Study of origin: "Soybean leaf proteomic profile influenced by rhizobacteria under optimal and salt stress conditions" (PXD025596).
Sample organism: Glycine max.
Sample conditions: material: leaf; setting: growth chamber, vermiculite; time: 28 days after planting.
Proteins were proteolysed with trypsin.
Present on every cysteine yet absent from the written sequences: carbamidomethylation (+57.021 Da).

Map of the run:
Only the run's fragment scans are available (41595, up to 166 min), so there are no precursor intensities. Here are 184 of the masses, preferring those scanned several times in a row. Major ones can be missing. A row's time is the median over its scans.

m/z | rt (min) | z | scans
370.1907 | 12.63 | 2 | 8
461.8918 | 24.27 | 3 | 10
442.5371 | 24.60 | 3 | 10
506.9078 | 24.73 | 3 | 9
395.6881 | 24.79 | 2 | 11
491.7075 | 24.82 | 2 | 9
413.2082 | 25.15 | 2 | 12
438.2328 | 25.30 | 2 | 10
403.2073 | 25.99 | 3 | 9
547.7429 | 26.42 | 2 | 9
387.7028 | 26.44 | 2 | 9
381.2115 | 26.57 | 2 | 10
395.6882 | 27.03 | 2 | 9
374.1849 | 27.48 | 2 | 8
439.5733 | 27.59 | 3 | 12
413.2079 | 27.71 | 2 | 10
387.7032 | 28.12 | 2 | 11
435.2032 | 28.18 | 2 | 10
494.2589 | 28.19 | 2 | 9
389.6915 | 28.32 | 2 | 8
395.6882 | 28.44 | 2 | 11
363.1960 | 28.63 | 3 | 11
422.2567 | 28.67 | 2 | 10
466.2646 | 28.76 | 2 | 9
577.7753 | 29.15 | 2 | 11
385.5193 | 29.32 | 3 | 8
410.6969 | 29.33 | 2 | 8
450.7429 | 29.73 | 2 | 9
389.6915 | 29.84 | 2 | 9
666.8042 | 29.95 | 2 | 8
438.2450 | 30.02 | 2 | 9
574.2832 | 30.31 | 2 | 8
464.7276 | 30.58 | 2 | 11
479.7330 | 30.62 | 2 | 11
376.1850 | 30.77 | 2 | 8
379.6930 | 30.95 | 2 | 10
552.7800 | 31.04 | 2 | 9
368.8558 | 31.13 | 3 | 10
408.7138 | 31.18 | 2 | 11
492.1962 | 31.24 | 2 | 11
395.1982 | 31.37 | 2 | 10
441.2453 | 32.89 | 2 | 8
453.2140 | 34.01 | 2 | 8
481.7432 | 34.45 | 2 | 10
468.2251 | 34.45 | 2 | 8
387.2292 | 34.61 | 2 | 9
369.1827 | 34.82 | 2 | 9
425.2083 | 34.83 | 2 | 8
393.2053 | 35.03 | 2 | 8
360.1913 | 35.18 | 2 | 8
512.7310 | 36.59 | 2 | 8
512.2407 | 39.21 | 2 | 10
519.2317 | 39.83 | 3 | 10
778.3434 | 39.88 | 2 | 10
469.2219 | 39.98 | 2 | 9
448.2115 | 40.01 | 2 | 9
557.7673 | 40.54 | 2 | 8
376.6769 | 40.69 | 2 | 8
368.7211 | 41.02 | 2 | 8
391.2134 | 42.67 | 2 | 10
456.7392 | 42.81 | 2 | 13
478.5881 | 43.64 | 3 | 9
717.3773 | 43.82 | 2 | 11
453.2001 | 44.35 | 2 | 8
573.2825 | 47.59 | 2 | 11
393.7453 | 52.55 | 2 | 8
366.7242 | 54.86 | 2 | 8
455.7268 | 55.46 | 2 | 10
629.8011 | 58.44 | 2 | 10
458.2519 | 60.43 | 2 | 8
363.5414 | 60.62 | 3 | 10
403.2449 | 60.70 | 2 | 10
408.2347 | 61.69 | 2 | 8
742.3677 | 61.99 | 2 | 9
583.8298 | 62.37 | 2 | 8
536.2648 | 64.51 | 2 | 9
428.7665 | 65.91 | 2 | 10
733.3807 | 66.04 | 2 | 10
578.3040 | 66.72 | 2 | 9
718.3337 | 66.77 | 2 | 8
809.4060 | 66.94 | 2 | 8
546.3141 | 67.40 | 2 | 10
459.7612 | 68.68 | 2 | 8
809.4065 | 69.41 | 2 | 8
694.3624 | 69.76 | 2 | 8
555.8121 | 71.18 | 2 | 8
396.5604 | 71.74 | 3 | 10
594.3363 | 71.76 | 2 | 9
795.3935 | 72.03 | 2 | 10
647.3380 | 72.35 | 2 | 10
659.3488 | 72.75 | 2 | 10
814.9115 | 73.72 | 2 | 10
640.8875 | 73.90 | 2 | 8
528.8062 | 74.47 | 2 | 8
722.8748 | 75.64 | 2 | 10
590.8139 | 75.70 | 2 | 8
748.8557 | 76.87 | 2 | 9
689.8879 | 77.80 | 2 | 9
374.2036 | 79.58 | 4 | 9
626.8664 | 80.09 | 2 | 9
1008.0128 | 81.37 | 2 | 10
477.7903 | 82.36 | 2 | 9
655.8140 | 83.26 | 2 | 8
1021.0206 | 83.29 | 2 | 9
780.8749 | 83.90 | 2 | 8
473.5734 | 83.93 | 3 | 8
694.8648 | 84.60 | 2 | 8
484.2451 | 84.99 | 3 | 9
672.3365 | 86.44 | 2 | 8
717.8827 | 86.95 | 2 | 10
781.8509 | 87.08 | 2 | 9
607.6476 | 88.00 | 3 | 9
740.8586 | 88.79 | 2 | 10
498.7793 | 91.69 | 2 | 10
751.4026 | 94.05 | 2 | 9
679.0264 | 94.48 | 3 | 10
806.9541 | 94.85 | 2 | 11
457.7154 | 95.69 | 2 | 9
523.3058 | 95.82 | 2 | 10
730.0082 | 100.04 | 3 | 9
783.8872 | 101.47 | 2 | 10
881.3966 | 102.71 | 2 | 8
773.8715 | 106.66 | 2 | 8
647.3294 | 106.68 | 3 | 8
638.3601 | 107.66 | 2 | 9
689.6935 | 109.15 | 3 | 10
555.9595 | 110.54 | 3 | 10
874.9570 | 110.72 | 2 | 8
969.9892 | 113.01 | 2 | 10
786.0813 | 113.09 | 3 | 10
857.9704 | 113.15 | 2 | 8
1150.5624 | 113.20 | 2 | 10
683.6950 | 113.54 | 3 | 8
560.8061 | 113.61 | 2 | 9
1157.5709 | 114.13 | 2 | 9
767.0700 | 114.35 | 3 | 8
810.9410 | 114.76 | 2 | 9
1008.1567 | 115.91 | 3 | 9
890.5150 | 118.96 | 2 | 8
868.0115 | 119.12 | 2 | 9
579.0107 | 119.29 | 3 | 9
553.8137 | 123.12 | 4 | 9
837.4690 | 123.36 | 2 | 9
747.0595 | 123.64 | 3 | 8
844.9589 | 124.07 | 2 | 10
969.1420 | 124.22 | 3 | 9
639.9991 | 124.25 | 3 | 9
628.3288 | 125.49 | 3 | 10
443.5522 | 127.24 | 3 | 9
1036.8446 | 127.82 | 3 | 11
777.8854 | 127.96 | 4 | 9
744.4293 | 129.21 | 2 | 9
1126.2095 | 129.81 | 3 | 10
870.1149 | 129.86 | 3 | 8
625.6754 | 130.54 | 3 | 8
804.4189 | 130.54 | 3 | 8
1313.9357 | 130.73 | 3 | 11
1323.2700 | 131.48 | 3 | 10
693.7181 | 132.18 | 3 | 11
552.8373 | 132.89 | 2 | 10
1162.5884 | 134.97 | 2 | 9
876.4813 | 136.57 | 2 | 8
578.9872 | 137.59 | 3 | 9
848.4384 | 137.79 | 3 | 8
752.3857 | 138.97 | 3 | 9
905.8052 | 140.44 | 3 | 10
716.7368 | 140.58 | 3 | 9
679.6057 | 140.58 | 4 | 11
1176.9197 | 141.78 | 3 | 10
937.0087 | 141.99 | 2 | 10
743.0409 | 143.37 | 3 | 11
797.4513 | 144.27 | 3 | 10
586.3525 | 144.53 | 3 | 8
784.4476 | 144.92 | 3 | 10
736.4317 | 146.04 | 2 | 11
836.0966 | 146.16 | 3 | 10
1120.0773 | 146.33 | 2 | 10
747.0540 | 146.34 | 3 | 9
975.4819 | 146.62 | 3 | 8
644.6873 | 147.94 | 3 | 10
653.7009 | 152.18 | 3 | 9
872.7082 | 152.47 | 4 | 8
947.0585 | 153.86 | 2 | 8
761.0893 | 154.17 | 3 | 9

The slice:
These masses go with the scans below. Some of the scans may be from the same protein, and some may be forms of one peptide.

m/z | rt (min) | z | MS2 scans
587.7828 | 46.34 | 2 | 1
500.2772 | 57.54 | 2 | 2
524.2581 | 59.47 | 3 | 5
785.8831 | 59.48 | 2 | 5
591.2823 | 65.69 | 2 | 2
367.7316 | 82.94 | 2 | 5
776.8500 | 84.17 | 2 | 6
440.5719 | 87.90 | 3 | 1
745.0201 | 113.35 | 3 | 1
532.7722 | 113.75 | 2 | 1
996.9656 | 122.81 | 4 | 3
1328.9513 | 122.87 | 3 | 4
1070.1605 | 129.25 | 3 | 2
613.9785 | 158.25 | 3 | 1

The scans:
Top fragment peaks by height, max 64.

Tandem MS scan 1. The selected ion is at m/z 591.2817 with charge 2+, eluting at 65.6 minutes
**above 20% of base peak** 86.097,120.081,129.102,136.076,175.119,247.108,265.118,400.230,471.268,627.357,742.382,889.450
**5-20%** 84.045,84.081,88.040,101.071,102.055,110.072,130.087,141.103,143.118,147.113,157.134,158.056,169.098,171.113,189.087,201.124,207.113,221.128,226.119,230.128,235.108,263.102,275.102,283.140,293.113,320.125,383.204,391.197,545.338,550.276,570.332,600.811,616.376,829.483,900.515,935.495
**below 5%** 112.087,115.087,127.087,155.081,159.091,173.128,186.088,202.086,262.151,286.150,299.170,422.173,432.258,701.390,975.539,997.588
Putative peptide: EYFDGVAPQR, 0.99
Source protein: Maternal effect embryo arrest 59 (LOC100811254, K7MQC4)
Annotated peaks:
175.119  y1
400.230  y3
471.268  y4
570.332  y5
627.357  y6
742.382  y7
889.450  y8
293.113  b2
286.150  y2-17
383.204  y3-17
275.102  b2-18
422.173  b3-18
102.055  a1
265.118  a2
141.103  int AP-28
143.118  int VA-28
169.098  int AP
171.113  int VA
226.119  int PQ
235.108  int FD-28
263.102  int FD
320.125  int FDG
84.045  imm E-18
88.040  imm D
101.071  imm Q
112.087  imm R-17
120.081  imm F
136.076  imm Y

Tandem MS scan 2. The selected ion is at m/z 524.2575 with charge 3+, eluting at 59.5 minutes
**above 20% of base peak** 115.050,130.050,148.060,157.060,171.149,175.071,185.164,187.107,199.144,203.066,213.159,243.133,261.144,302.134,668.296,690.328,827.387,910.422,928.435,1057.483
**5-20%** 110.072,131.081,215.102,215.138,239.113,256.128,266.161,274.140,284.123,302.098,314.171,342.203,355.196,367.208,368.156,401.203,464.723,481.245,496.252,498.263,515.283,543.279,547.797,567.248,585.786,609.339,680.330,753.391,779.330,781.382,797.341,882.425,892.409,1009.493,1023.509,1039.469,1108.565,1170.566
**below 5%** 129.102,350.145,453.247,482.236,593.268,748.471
Putative peptide: SDVVIETHKDGEIE, 0.99
Source protein: Ferredoxin (LOC100305932, C6SX81)
Annotated peaks:
148.060  y1
261.144  y2
690.328  y6
827.387  y7
928.435  y8
464.723  y8^2
1057.483  y9
1170.566  y10
585.786  y10^2
203.066  b2
302.134  b3
401.203  b4
130.050  y1-18
243.133  y2-18
910.422  y8-18
1039.469  y9-18
284.123  b3-18
175.071  a2
274.140  a3
171.149  int VV-28
185.164  int VI-28
187.107  int DV-28
199.144  int VV
213.159  int VI
215.102  int DV
239.113  int TH
266.161  int HK
302.098  int DGE
314.171  int DVV
342.203  int VIE
350.145  int ETH-18
367.208  int THK
368.156  int ETH
482.236  int THKD
496.252  int ETHK
110.072  imm H

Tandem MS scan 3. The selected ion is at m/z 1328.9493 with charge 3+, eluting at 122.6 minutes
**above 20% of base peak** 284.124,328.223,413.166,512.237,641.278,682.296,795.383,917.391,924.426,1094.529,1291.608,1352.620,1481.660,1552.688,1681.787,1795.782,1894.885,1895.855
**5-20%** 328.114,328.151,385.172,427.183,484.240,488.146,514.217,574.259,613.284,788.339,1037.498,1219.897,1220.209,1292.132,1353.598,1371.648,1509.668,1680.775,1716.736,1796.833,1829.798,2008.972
Putative peptide: LITPEGEVEFECPDDVFIVDKAEEEGIELPYSCR, 0.90
Source protein: Ferredoxin (LOC100305932, C6SX81)
Annotated peaks:
682.296  y5
795.383  y6
924.426  y7
1037.498  y8
1094.529  y9
1352.620  y11
1481.660  y12
1552.688  y13
1680.775  y14
1894.885  y16
328.223  b3
284.124  y4-18^2
328.114  int PDD
328.151  int TPE
385.172  int TPEG
413.166  int PEGE
427.183  int PDDV
488.146  int CPDD
512.237  int PEGEV
641.278  int PEGEVE

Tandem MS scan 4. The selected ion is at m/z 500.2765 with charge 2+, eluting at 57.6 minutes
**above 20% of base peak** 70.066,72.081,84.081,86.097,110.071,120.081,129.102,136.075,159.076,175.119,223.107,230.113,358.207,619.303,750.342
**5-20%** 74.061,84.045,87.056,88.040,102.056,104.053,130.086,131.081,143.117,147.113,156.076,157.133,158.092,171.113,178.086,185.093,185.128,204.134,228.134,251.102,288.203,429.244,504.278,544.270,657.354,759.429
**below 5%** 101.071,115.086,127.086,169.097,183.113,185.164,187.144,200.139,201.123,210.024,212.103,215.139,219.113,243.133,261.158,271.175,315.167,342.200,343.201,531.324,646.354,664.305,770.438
Putative peptide: TGALLDAPGGK, 0.99
Source protein: NAD(P)-binding domain-containing protein (LOC100801216, I1KH83)
Annotated peaks:
147.113  y1
204.134  y2
261.158  y3
358.207  y4
429.244  y5
544.270  y6
657.354  y7
770.438  y8
159.076  b2
230.113  b3
343.201  b4
129.102  y1-18
130.086  y1-17
212.103  b3-18
74.061  a1
131.081  a2
342.200  int LLD
70.066  imm P
84.081  imm K-17
86.097  imm L/I
88.040  imm D

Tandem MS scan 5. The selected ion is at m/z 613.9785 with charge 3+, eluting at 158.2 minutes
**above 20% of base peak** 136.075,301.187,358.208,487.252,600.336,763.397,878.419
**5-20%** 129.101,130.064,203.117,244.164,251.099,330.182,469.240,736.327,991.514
Putative peptide: LSFMEQILDYIEGGPK, 0.99
Source protein: NAD(P)-binding domain-containing protein (LOC100801216, I1KH83)
Annotated peaks:
244.164  y2
301.187  y3
358.208  y4
487.252  y5
600.336  y6
763.397  y7
878.419  y8
991.514  y9
736.327  b6
129.101  y1-18
469.240  y5-18
330.182  b3-18
136.075  imm Y

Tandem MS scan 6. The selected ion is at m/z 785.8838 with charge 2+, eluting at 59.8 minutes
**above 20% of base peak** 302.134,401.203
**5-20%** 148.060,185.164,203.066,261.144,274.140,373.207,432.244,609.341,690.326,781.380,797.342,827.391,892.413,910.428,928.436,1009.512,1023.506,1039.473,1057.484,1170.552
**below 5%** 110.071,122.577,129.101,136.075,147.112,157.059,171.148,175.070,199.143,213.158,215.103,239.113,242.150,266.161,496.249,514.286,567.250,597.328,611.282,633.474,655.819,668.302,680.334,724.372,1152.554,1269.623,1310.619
Same neutral mass as scan 2, in a different charge state and at about the same time. The peaks in common include that scan's b4, y1, y2, y6, y7, y8, y9 and y10.
Putative peptide: SDVVIETHKDGEIE, 0.99
Source protein: Ferredoxin (LOC100305932, C6SX81)
Annotated peaks:
148.060  y1
261.144  y2
690.326  y6
827.391  y7
928.436  y8
1057.484  y9
1170.552  y10
1269.623  y11
203.066  b2
302.134  b3
401.203  b4
514.286  b5
1009.512  b9
1310.619  b12
655.819  b12^2
910.428  y8-18
1039.473  y9-18
1152.554  y10-18
175.070  a2
274.140  a3
373.207  a4
171.148  int VV-28
185.164  int VI-28
199.143  int VV
213.158  int VI
215.103  int DV
239.113  int TH
266.161  int HK
496.249  int ETHK
110.071  imm H

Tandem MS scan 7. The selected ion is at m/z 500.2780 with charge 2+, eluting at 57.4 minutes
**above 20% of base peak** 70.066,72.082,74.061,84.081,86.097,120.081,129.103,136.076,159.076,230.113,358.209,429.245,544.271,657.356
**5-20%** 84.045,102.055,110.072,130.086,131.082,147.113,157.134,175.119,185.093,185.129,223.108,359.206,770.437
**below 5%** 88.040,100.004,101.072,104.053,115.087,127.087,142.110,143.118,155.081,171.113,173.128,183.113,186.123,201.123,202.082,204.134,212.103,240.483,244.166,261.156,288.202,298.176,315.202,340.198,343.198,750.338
Same precursor as scan 4 and at about the same time. Shared peaks include scan 4's y1, y2, y3, y4, y5, y6, y7 and y8.
Putative peptide: TGALLDAPGGK, 0.99
Source protein: NAD(P)-binding domain-containing protein (LOC100801216, I1KH83)
Annotated peaks:
147.113  y1
204.134  y2
261.156  y3
358.209  y4
429.245  y5
544.271  y6
657.356  y7
770.437  y8
159.076  b2
230.113  b3
343.198  b4
129.103  y1-18
130.086  y1-17
186.123  y2-18
340.198  y4-18
212.103  b3-18
74.061  a1
131.082  a2
315.202  a4
127.087  int PG-28
155.081  int PG
157.134  int AL-28
185.129  int AL
70.066  imm P
84.081  imm K-17
86.097  imm L/I
88.040  imm D

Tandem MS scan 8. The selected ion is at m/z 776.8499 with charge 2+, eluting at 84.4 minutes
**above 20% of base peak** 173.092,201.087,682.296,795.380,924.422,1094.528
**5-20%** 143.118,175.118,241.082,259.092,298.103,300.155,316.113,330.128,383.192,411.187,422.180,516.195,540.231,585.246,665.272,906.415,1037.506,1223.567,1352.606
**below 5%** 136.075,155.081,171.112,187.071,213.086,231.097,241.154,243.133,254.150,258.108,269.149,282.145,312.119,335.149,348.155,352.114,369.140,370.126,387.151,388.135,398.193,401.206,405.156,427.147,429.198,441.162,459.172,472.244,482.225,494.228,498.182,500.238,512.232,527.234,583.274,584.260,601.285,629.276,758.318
Relative to scan 3, this peptide measures about 2432.14 Da lighter. Recurring here: scan 3's y5, y6, y7, y8, y9 and y11.
Putative peptide: AEEEGIELPYSCR, 0.70; or AEEEGLELPYSCR, 0.30
The I/L forms fit the peaks equally well.
Source protein: Ferredoxin (LOC100305932, C6SX81)
Annotated peaks (first sequence):
175.118  y1
335.149  y2
422.180  y3
585.246  y4
682.296  y5
795.380  y6
398.193  y6^2
924.422  y7
1037.506  y8
1094.528  y9
1223.567  y10
1352.606  y11
201.087  b2
330.128  b3
459.172  b4
516.195  b5
629.276  b6
758.318  b7
405.156  y3-17
665.272  y5-17
906.415  y7-18
312.119  b3-18
441.162  b4-18
498.182  b5-18
173.092  a2
601.285  a6
143.118  int GI-28
171.112  int GI
187.071  int EG
231.097  int EE-28
241.082  int EE-18
243.133  int IE
259.092  int EE
282.145  int EGI-18
298.103  int EEG-18
300.155  int EGI
316.113  int EEG
348.155  int PYS
370.126  int EEE-18
388.135  int EEE
429.198  int EEGI
136.075  imm Y

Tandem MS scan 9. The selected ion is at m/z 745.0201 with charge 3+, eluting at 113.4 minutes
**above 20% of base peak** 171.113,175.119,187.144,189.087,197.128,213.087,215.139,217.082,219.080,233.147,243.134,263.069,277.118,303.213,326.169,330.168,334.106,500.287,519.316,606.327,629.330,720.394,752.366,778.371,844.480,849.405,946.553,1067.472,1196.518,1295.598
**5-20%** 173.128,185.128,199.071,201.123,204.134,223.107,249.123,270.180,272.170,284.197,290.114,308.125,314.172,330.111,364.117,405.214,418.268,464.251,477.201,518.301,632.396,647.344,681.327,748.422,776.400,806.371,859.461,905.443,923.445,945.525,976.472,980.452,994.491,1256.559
Putative peptide: VALEAFGSYVESMAGDTSDKR, 0.99
Source protein: NAD(P)-binding domain-containing protein (LOC100801216, I1KH83)
Annotated peaks:
175.119  y1
303.213  y2
606.327  y5
778.371  y7
849.405  y8
980.452  y9
1067.472  y10
1196.518  y11
1295.598  y12
171.113  b2
284.197  b3
290.114  int GSY-18
308.125  int GSY
314.172  int ALE
Probable second peptide in the scan: LSYGGAQEYFGITPDITTLGK/3 at m/z 744.38, with b2 201.123, y2 204.134, y4 418.268, y5 519.316, y6 632.396, b8 806.371, y8 844.480, y9 945.525

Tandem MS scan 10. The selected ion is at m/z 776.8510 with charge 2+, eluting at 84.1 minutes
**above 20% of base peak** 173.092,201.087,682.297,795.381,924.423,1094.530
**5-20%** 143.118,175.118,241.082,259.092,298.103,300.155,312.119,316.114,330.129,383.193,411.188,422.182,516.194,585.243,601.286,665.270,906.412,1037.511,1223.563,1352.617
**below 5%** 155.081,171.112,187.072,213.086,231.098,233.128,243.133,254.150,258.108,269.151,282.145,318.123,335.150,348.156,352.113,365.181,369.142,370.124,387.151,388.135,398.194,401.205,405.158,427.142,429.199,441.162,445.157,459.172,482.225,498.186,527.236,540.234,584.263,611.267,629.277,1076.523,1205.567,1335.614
Compared with scan 3, this peptide measures about 2432.14 Da lighter. The peaks in common include that scan's y5, y6, y7, y8, y9 and y11.
Putative peptide: AEEEGIELPYSCR, 0.70; or AEEEGLELPYSCR, 0.30
The I/L forms fit the peaks equally well.
Source protein: Ferredoxin (LOC100305932, C6SX81)
Annotated peaks (first sequence):
175.118  y1
335.150  y2
422.182  y3
585.243  y4
682.297  y5
795.381  y6
398.194  y6^2
924.423  y7
1037.511  y8
1094.530  y9
1223.563  y10
1352.617  y11
201.087  b2
330.129  b3
459.172  b4
516.194  b5
629.277  b6
318.123  y2-17
405.158  y3-17
665.270  y5-17
906.412  y7-18
1076.523  y9-18
1205.567  y10-18
312.119  b3-18
441.162  b4-18
498.186  b5-18
611.267  b6-18
173.092  a2
601.286  a6
143.118  int GI-28
171.112  int GI
187.072  int EG
231.098  int EE-28
241.082  int EE-18
243.133  int IE
259.092  int EE
282.145  int EGI-18
298.103  int EEG-18
300.155  int EGI
316.114  int EEG
348.156  int PYS
370.124  int EEE-18
388.135  int EEE
429.199  int EEGI
445.157  int EEEG

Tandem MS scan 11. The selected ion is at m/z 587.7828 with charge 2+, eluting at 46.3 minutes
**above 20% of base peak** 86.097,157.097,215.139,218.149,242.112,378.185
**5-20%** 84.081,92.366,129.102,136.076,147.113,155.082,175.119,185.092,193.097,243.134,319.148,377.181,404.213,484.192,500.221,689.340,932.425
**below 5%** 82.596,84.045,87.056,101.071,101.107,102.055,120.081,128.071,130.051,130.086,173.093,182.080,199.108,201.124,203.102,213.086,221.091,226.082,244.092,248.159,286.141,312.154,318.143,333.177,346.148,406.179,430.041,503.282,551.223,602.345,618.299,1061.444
Putative peptide: IENEADVADAK, 0.99
Source protein: Delta-1-pyrroline-5-carboxylate synthase (GLYMA_18G034300, A0A0R0EVL3)
Annotated peaks:
147.113  y1
218.149  y2
333.177  y3
404.213  y4
503.282  y5
618.299  y6
689.340  y7
932.425  y9
243.134  b2
129.102  y1-18
130.086  y1-17
201.124  y2-17
215.139  a2
226.082  int EN-18
244.092  int EN
286.141  int ADV
84.045  imm E-18
84.081  imm K-17
86.097  imm L/I
87.056  imm N
101.107  imm K
102.055  imm E

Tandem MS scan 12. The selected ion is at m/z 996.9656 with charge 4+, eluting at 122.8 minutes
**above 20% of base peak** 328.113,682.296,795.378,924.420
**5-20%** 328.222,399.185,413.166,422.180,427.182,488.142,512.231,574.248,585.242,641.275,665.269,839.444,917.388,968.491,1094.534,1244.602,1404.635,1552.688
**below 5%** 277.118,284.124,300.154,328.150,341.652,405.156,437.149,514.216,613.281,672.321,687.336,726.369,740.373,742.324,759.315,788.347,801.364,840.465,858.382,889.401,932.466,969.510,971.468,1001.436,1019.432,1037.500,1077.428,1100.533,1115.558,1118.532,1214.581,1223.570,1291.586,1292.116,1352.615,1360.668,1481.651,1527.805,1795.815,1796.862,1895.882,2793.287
Same neutral mass as scan 3, in a different charge state and at about the same time. Recurring here: scan 3's y5, y6, y7, y8, y9, y11, y12 and y13.
Putative peptide: LITPEGEVEFECPDDVFIVDKAEEEGIELPYSCR, 0.99
Source protein: Ferredoxin (LOC100305932, C6SX81)
Annotated peaks:
422.180  y3
585.242  y4
682.296  y5
341.652  y5^2
795.378  y6
924.420  y7
1037.500  y8
1094.534  y9
1223.570  y10
1352.615  y11
1481.651  y12
1552.688  y13
1795.815  y15
328.222  b3
740.373  b7
839.444  b8
968.491  b9
1115.558  b10
1244.602  b11
1404.635  b12
405.156  y3-17
665.269  y5-17
889.401  y15-18^2
277.118  int EF
284.124  int PEG
300.154  int EGI
328.113  int PDD
328.150  int TPE
413.166  int PEGE
427.182  int PDDV
437.149  int FEC
488.142  int CPDD
512.231  int PEGEV
574.248  int PDDVF
641.275  int PEGEVE
687.336  int PDDVFI

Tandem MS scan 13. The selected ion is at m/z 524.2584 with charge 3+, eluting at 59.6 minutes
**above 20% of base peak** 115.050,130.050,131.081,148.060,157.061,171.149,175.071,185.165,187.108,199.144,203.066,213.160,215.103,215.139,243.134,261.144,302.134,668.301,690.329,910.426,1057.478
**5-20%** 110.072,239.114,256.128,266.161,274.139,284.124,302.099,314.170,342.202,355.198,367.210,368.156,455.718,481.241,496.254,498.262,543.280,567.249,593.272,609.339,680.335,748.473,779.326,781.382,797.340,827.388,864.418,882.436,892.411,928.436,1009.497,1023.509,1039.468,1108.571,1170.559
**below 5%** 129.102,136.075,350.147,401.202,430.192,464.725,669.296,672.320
The same neutral mass as scan 6, at another charge and at about the same time. Shared peaks include scan 6's b4, y1, y2, y6, y7, y8, y9 and y10.
Putative peptide: SDVVIETHKDGEIE, 0.99
Source protein: Ferredoxin (LOC100305932, C6SX81)
Annotated peaks:
148.060  y1
261.144  y2
690.329  y6
827.388  y7
928.436  y8
464.725  y8^2
1057.478  y9
1170.559  y10
203.066  b2
302.134  b3
401.202  b4
130.050  y1-18
243.134  y2-18
672.320  y6-18
910.426  y8-18
455.718  y8-18^2
1039.468  y9-18
284.124  b3-18
175.071  a2
274.139  a3
171.149  int VV-28
185.165  int VI-28
187.108  int DV-28
199.144  int VV
213.160  int VI
215.103  int DV
239.114  int TH
266.161  int HK
302.099  int DGE
314.170  int DVV
342.202  int VIE
350.147  int ETH-18
367.210  int THK
368.156  int ETH
430.192  int KDGE
481.241  int IETH
496.254  int ETHK
110.072  imm H

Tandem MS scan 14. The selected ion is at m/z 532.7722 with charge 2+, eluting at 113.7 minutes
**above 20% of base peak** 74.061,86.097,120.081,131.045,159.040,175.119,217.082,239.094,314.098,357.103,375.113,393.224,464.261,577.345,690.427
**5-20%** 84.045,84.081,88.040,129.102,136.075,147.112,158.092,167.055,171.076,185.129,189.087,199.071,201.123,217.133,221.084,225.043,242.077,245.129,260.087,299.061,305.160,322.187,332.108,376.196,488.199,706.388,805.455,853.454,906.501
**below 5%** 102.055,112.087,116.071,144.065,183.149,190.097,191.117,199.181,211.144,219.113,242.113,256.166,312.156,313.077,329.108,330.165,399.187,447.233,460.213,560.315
Putative peptide: TQEELAAFR, 0.99
Source protein: ELF3-like protein 2 (LOC100820110, K7L7Q5)
Annotated peaks:
175.119  y1
322.187  y2
393.224  y3
464.261  y4
577.345  y5
706.388  y6
488.199  b4
158.092  y1-17
305.160  y2-17
376.196  y3-17
447.233  y4-17
560.315  y5-17
74.061  a1
185.129  int LA
191.117  int AF-28
219.113  int AF
256.166  int LAA
84.045  imm E-18
86.097  imm L/I
102.055  imm E
112.087  imm R-17
120.081  imm F

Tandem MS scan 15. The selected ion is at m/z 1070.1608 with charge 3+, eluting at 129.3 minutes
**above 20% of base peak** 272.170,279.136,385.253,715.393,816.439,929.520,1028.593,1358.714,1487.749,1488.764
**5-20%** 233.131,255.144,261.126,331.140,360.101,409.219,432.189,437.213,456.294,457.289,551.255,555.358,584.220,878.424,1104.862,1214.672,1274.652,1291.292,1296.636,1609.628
Putative peptide: GDVDQSDGSFLDDEQIESGWVLTCVALPR, 0.90
Source protein: Ferredoxin (LOC100305932, C6SX81)
Annotated peaks:
272.170  y2
385.253  y3
456.294  y4
555.358  y5
715.393  y6
816.439  y7
929.520  y8
1028.593  y9
1214.672  y10
1358.714  y12
1487.749  y13
255.144  y2-17
584.220  b6-18
331.140  int SGW
360.101  int DDE
432.189  int TCVA
1488.764  y13+i

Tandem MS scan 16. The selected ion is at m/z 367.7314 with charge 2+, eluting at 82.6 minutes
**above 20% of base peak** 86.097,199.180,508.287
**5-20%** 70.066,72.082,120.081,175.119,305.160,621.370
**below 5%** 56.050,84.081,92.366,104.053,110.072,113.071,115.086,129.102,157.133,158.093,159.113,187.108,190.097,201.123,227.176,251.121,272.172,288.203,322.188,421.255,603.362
Putative peptide: IFAAGKK, 0.60
Source protein: DUF1764 domain-containing protein (LOC100527386, I1M089), if the peptide is right
Annotated peaks:
621.370  y6
129.102  y1-18
84.081  imm K-17
86.097  imm L/I
120.081  imm F

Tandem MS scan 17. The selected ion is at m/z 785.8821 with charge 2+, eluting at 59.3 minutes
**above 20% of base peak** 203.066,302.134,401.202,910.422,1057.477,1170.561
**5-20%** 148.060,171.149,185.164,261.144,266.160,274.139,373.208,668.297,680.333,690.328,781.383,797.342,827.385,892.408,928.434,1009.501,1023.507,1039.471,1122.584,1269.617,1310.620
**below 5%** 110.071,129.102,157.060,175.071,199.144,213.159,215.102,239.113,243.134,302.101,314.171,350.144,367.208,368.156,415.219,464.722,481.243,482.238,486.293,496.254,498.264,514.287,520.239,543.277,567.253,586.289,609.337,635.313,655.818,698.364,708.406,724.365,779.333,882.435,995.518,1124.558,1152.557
Same neutral mass as scan 2, in a different charge state and at about the same time. The peaks in common include scan 2's y1, y2, y6, y7, y8, y8^2, y9 and y10.
Putative peptide: SDVVIETHKDGEIE, 0.99
Source protein: Ferredoxin (LOC100305932, C6SX81)
Annotated peaks:
148.060  y1
261.144  y2
690.328  y6
827.385  y7
928.434  y8
464.722  y8^2
1057.477  y9
1170.561  y10
635.313  y11^2
203.066  b2
302.134  b3
401.202  b4
514.287  b5
1124.558  b10
1310.620  b12
655.818  b12^2
243.134  y2-18
910.422  y8-18
1039.471  y9-18
520.239  y9-18^2
1152.557  y10-18
175.071  a2
274.139  a3
373.208  a4
486.293  a5
171.149  int VV-28
185.164  int VI-28
199.144  int VV
213.159  int VI
215.102  int DV
239.113  int TH
266.160  int HK
314.171  int DVV
350.144  int ETH-18
367.208  int THK
368.156  int ETH
481.243  int IETH
482.238  int THKD
110.071  imm H

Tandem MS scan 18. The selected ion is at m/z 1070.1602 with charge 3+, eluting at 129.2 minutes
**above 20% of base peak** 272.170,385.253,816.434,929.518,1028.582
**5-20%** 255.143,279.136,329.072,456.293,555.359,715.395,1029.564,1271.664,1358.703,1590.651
The same precursor as scan 15 and at about the same time. Recurring here: scan 15's y3, y4, y5, y6, y7, y8, y9 and y12.
Putative peptide: GDVDQSDGSFLDDEQIESGWVLTCVALPR, 0.90
Source protein: Ferredoxin (LOC100305932, C6SX81)
Annotated peaks:
272.170  y2
385.253  y3
456.293  y4
555.359  y5
715.395  y6
816.434  y7
929.518  y8
1028.582  y9
1358.703  y12
255.143  y2-17

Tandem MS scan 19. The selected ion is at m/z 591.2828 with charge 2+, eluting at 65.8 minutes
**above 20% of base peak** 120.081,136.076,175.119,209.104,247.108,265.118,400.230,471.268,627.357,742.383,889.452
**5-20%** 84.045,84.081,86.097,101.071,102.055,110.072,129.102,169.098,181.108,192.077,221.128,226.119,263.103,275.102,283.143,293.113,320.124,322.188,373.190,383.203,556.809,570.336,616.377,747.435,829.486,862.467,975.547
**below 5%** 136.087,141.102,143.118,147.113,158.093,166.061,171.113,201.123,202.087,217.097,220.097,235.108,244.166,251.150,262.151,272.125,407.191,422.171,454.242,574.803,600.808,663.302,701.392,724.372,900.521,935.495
Same precursor as scan 1 and at about the same time. Recurring here: scan 1's b2, y1, y3, y4, y5, y6, y7 and y8.
Putative peptide: EYFDGVAPQR, 0.99
Source protein: Maternal effect embryo arrest 59 (LOC100811254, K7MQC4)
Annotated peaks:
175.119  y1
400.230  y3
471.268  y4
570.336  y5
627.357  y6
742.383  y7
889.452  y8
293.113  b2
158.093  y1-17
383.203  y3-17
454.242  y4-17
724.372  y7-18
275.102  b2-18
422.171  b3-18
102.055  a1
265.118  a2
141.102  int AP-28
143.118  int VA-28
169.098  int AP
171.113  int VA
226.119  int PQ
235.108  int FD-28
263.103  int FD
272.125  int DGV
320.124  int FDG
84.045  imm E-18
101.071  imm Q
120.081  imm F
136.076  imm Y

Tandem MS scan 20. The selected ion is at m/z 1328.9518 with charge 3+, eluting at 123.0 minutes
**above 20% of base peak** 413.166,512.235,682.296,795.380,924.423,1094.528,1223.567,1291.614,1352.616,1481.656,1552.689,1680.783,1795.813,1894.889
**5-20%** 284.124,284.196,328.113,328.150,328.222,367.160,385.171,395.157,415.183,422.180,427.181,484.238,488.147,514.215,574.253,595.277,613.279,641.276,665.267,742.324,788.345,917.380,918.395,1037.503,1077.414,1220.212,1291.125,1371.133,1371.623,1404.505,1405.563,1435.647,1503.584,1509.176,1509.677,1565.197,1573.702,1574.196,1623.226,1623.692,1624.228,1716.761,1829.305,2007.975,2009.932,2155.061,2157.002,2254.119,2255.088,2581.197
The same neutral mass as scan 12, in a different charge state and at about the same time. Shared peaks include scan 12's y7, y8, y9, y10, y11, y12, y13 and y15.
Putative peptide: LITPEGEVEFECPDDVFIVDKAEEEGIELPYSCR, 0.99
Source protein: Ferredoxin (LOC100305932, C6SX81)
Annotated peaks:
422.180  y3
682.296  y5
795.380  y6
924.423  y7
1037.503  y8
1094.528  y9
1223.567  y10
1352.616  y11
1481.656  y12
1552.689  y13
1680.783  y14
1795.813  y15
1894.889  y16
2007.975  y17
2155.061  y18
2254.119  y19
2581.197  y22
1291.125  y22^2
1371.133  y23^2
1435.647  y24^2
1509.176  y25^2
1573.702  y26^2
1623.226  y27^2
1829.305  y31^2
328.222  b3
284.124  y4-18^2
665.267  y5-17
1565.197  y26-17^2
328.113  int PDD
328.150  int TPE
385.171  int TPEG
413.166  int PEGE
415.183  int EGEV
427.181  int PDDV
488.147  int CPDD
512.235  int PEGEV
574.253  int PDDVF
641.276  int PEGEVE
1371.623  y23^2+i
1509.677  y25^2+i
1574.196  y26^2+i

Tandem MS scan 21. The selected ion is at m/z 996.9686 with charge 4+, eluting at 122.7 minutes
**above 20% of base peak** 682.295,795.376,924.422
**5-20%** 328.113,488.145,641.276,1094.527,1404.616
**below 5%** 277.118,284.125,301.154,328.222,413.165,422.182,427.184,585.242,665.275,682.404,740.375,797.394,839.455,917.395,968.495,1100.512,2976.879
The same neutral mass as scan 20, in a different charge state and at about the same time. The peaks in common include scan 20's b3, y3, y5, y6, y7 and y9.
Putative peptide: LITPEGEVEFECPDDVFIVDKAEEEGIELPYSCR, 0.90
Source protein: Ferredoxin (LOC100305932, C6SX81)
Annotated peaks:
422.182  y3
585.242  y4
682.295  y5
795.376  y6
924.422  y7
1094.527  y9
328.222  b3
740.375  b7
839.455  b8
968.495  b9
1404.616  b12
284.125  y4-18^2
665.275  y5-17
277.118  int EF
328.113  int PDD
413.165  int PEGE
427.184  int PDDV
488.145  int CPDD
641.276  int PEGEVE

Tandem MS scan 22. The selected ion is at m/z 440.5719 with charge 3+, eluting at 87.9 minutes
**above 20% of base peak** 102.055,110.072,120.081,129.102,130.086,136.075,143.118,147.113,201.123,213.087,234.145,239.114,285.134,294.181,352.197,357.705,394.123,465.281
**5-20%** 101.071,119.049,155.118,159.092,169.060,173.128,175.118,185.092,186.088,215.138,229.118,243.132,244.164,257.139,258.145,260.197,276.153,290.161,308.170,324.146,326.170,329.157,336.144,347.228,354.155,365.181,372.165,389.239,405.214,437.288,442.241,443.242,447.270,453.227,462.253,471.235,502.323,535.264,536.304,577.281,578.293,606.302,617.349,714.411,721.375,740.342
Putative peptide: KWYGAPDILEK, 0.99
Source protein: NAD(P)-binding domain-containing protein (LOC100801216, I1KH83)
Annotated peaks:
147.113  y1
276.153  y2
389.239  y3
502.323  y4
617.349  y5
357.705  y6^2
535.264  b4
606.302  b5
129.102  y1-18
130.086  y1-17
258.145  y2-18
578.293  b10-18^2
326.170  int PDI
102.055  imm E
136.075  imm Y
159.092  imm W
Probable second peptide in the scan: HTLIIYDDLSK/3 at m/z 439.91, with y2 234.145, b2 239.114, y3 347.228, b3 352.197, y4 462.253, b4 465.281, y5 577.281, y6 740.342

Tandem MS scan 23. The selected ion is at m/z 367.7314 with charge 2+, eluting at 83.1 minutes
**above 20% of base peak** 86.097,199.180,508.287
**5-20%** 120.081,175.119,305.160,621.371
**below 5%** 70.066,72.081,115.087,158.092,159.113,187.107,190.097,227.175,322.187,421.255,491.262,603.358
Putative peptide: IFAAGKK, 0.60
Source protein: DUF1764 domain-containing protein (LOC100527386, I1M089), if the peptide is right
Annotated peaks:
621.371  y6
86.097  imm L/I
120.081  imm F

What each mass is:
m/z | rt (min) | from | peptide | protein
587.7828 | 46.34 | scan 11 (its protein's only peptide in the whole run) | IENEADVADAK | Delta-1-pyrroline-5-carboxylate synthase (A0A0R0EVL3) (rests on one peptide)
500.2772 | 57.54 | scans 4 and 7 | TGALLDAPGGK | NAD(P)-binding domain-containing protein (I1KH83)
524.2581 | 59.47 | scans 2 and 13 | SDVVIETHKDGEIE | Ferredoxin (C6SX81)
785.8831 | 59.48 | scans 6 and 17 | SDVVIETHKDGEIE | Ferredoxin (C6SX81)
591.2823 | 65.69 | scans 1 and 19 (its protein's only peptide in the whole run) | EYFDGVAPQR | Maternal effect embryo arrest 59 (K7MQC4) (rests on one peptide)
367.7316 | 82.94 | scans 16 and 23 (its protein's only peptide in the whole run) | IFAAGKK (uncertain) | DUF1764 domain-containing protein (I1M089), if the peptide is right (rests on one peptide)
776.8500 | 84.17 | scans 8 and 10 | AEEEGIELPYSCR (I or L uncertain) | Ferredoxin (C6SX81)
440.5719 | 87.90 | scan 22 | KWYGAPDILEK | NAD(P)-binding domain-containing protein (I1KH83)
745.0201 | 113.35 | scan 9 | VALEAFGSYVESMAGDTSDKR | NAD(P)-binding domain-containing protein (I1KH83)
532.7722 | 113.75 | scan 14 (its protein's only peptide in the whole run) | TQEELAAFR | ELF3-like protein 2 (K7L7Q5) (rests on one peptide)
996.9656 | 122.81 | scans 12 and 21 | LITPEGEVEFECPDDVFIVDKAEEEGIELPYSCR | Ferredoxin (C6SX81)
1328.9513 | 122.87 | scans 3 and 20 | LITPEGEVEFECPDDVFIVDKAEEEGIELPYSCR | Ferredoxin (C6SX81)
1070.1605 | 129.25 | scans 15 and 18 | GDVDQSDGSFLDDEQIESGWVLTCVALPR | Ferredoxin (C6SX81)
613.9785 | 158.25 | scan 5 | LSFMEQILDYIEGGPK | NAD(P)-binding domain-containing protein (I1KH83)

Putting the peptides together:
- Scans 2, 3, 6, 8, 10, 12, 13, 15, 17, 18, 20 and 21: 4 peptides of Ferredoxin (LOC100305932, C6SX81). These scans cover residues 55-88 and 102-144 of its 144 residues.
- Scans 4, 5, 7, 9 and 22: 4 peptides of NAD(P)-binding domain-containing protein (LOC100801216, I1KH83). These scans cover residues 56-71, 74-84, 138-158 and 236-246 of its 312 residues.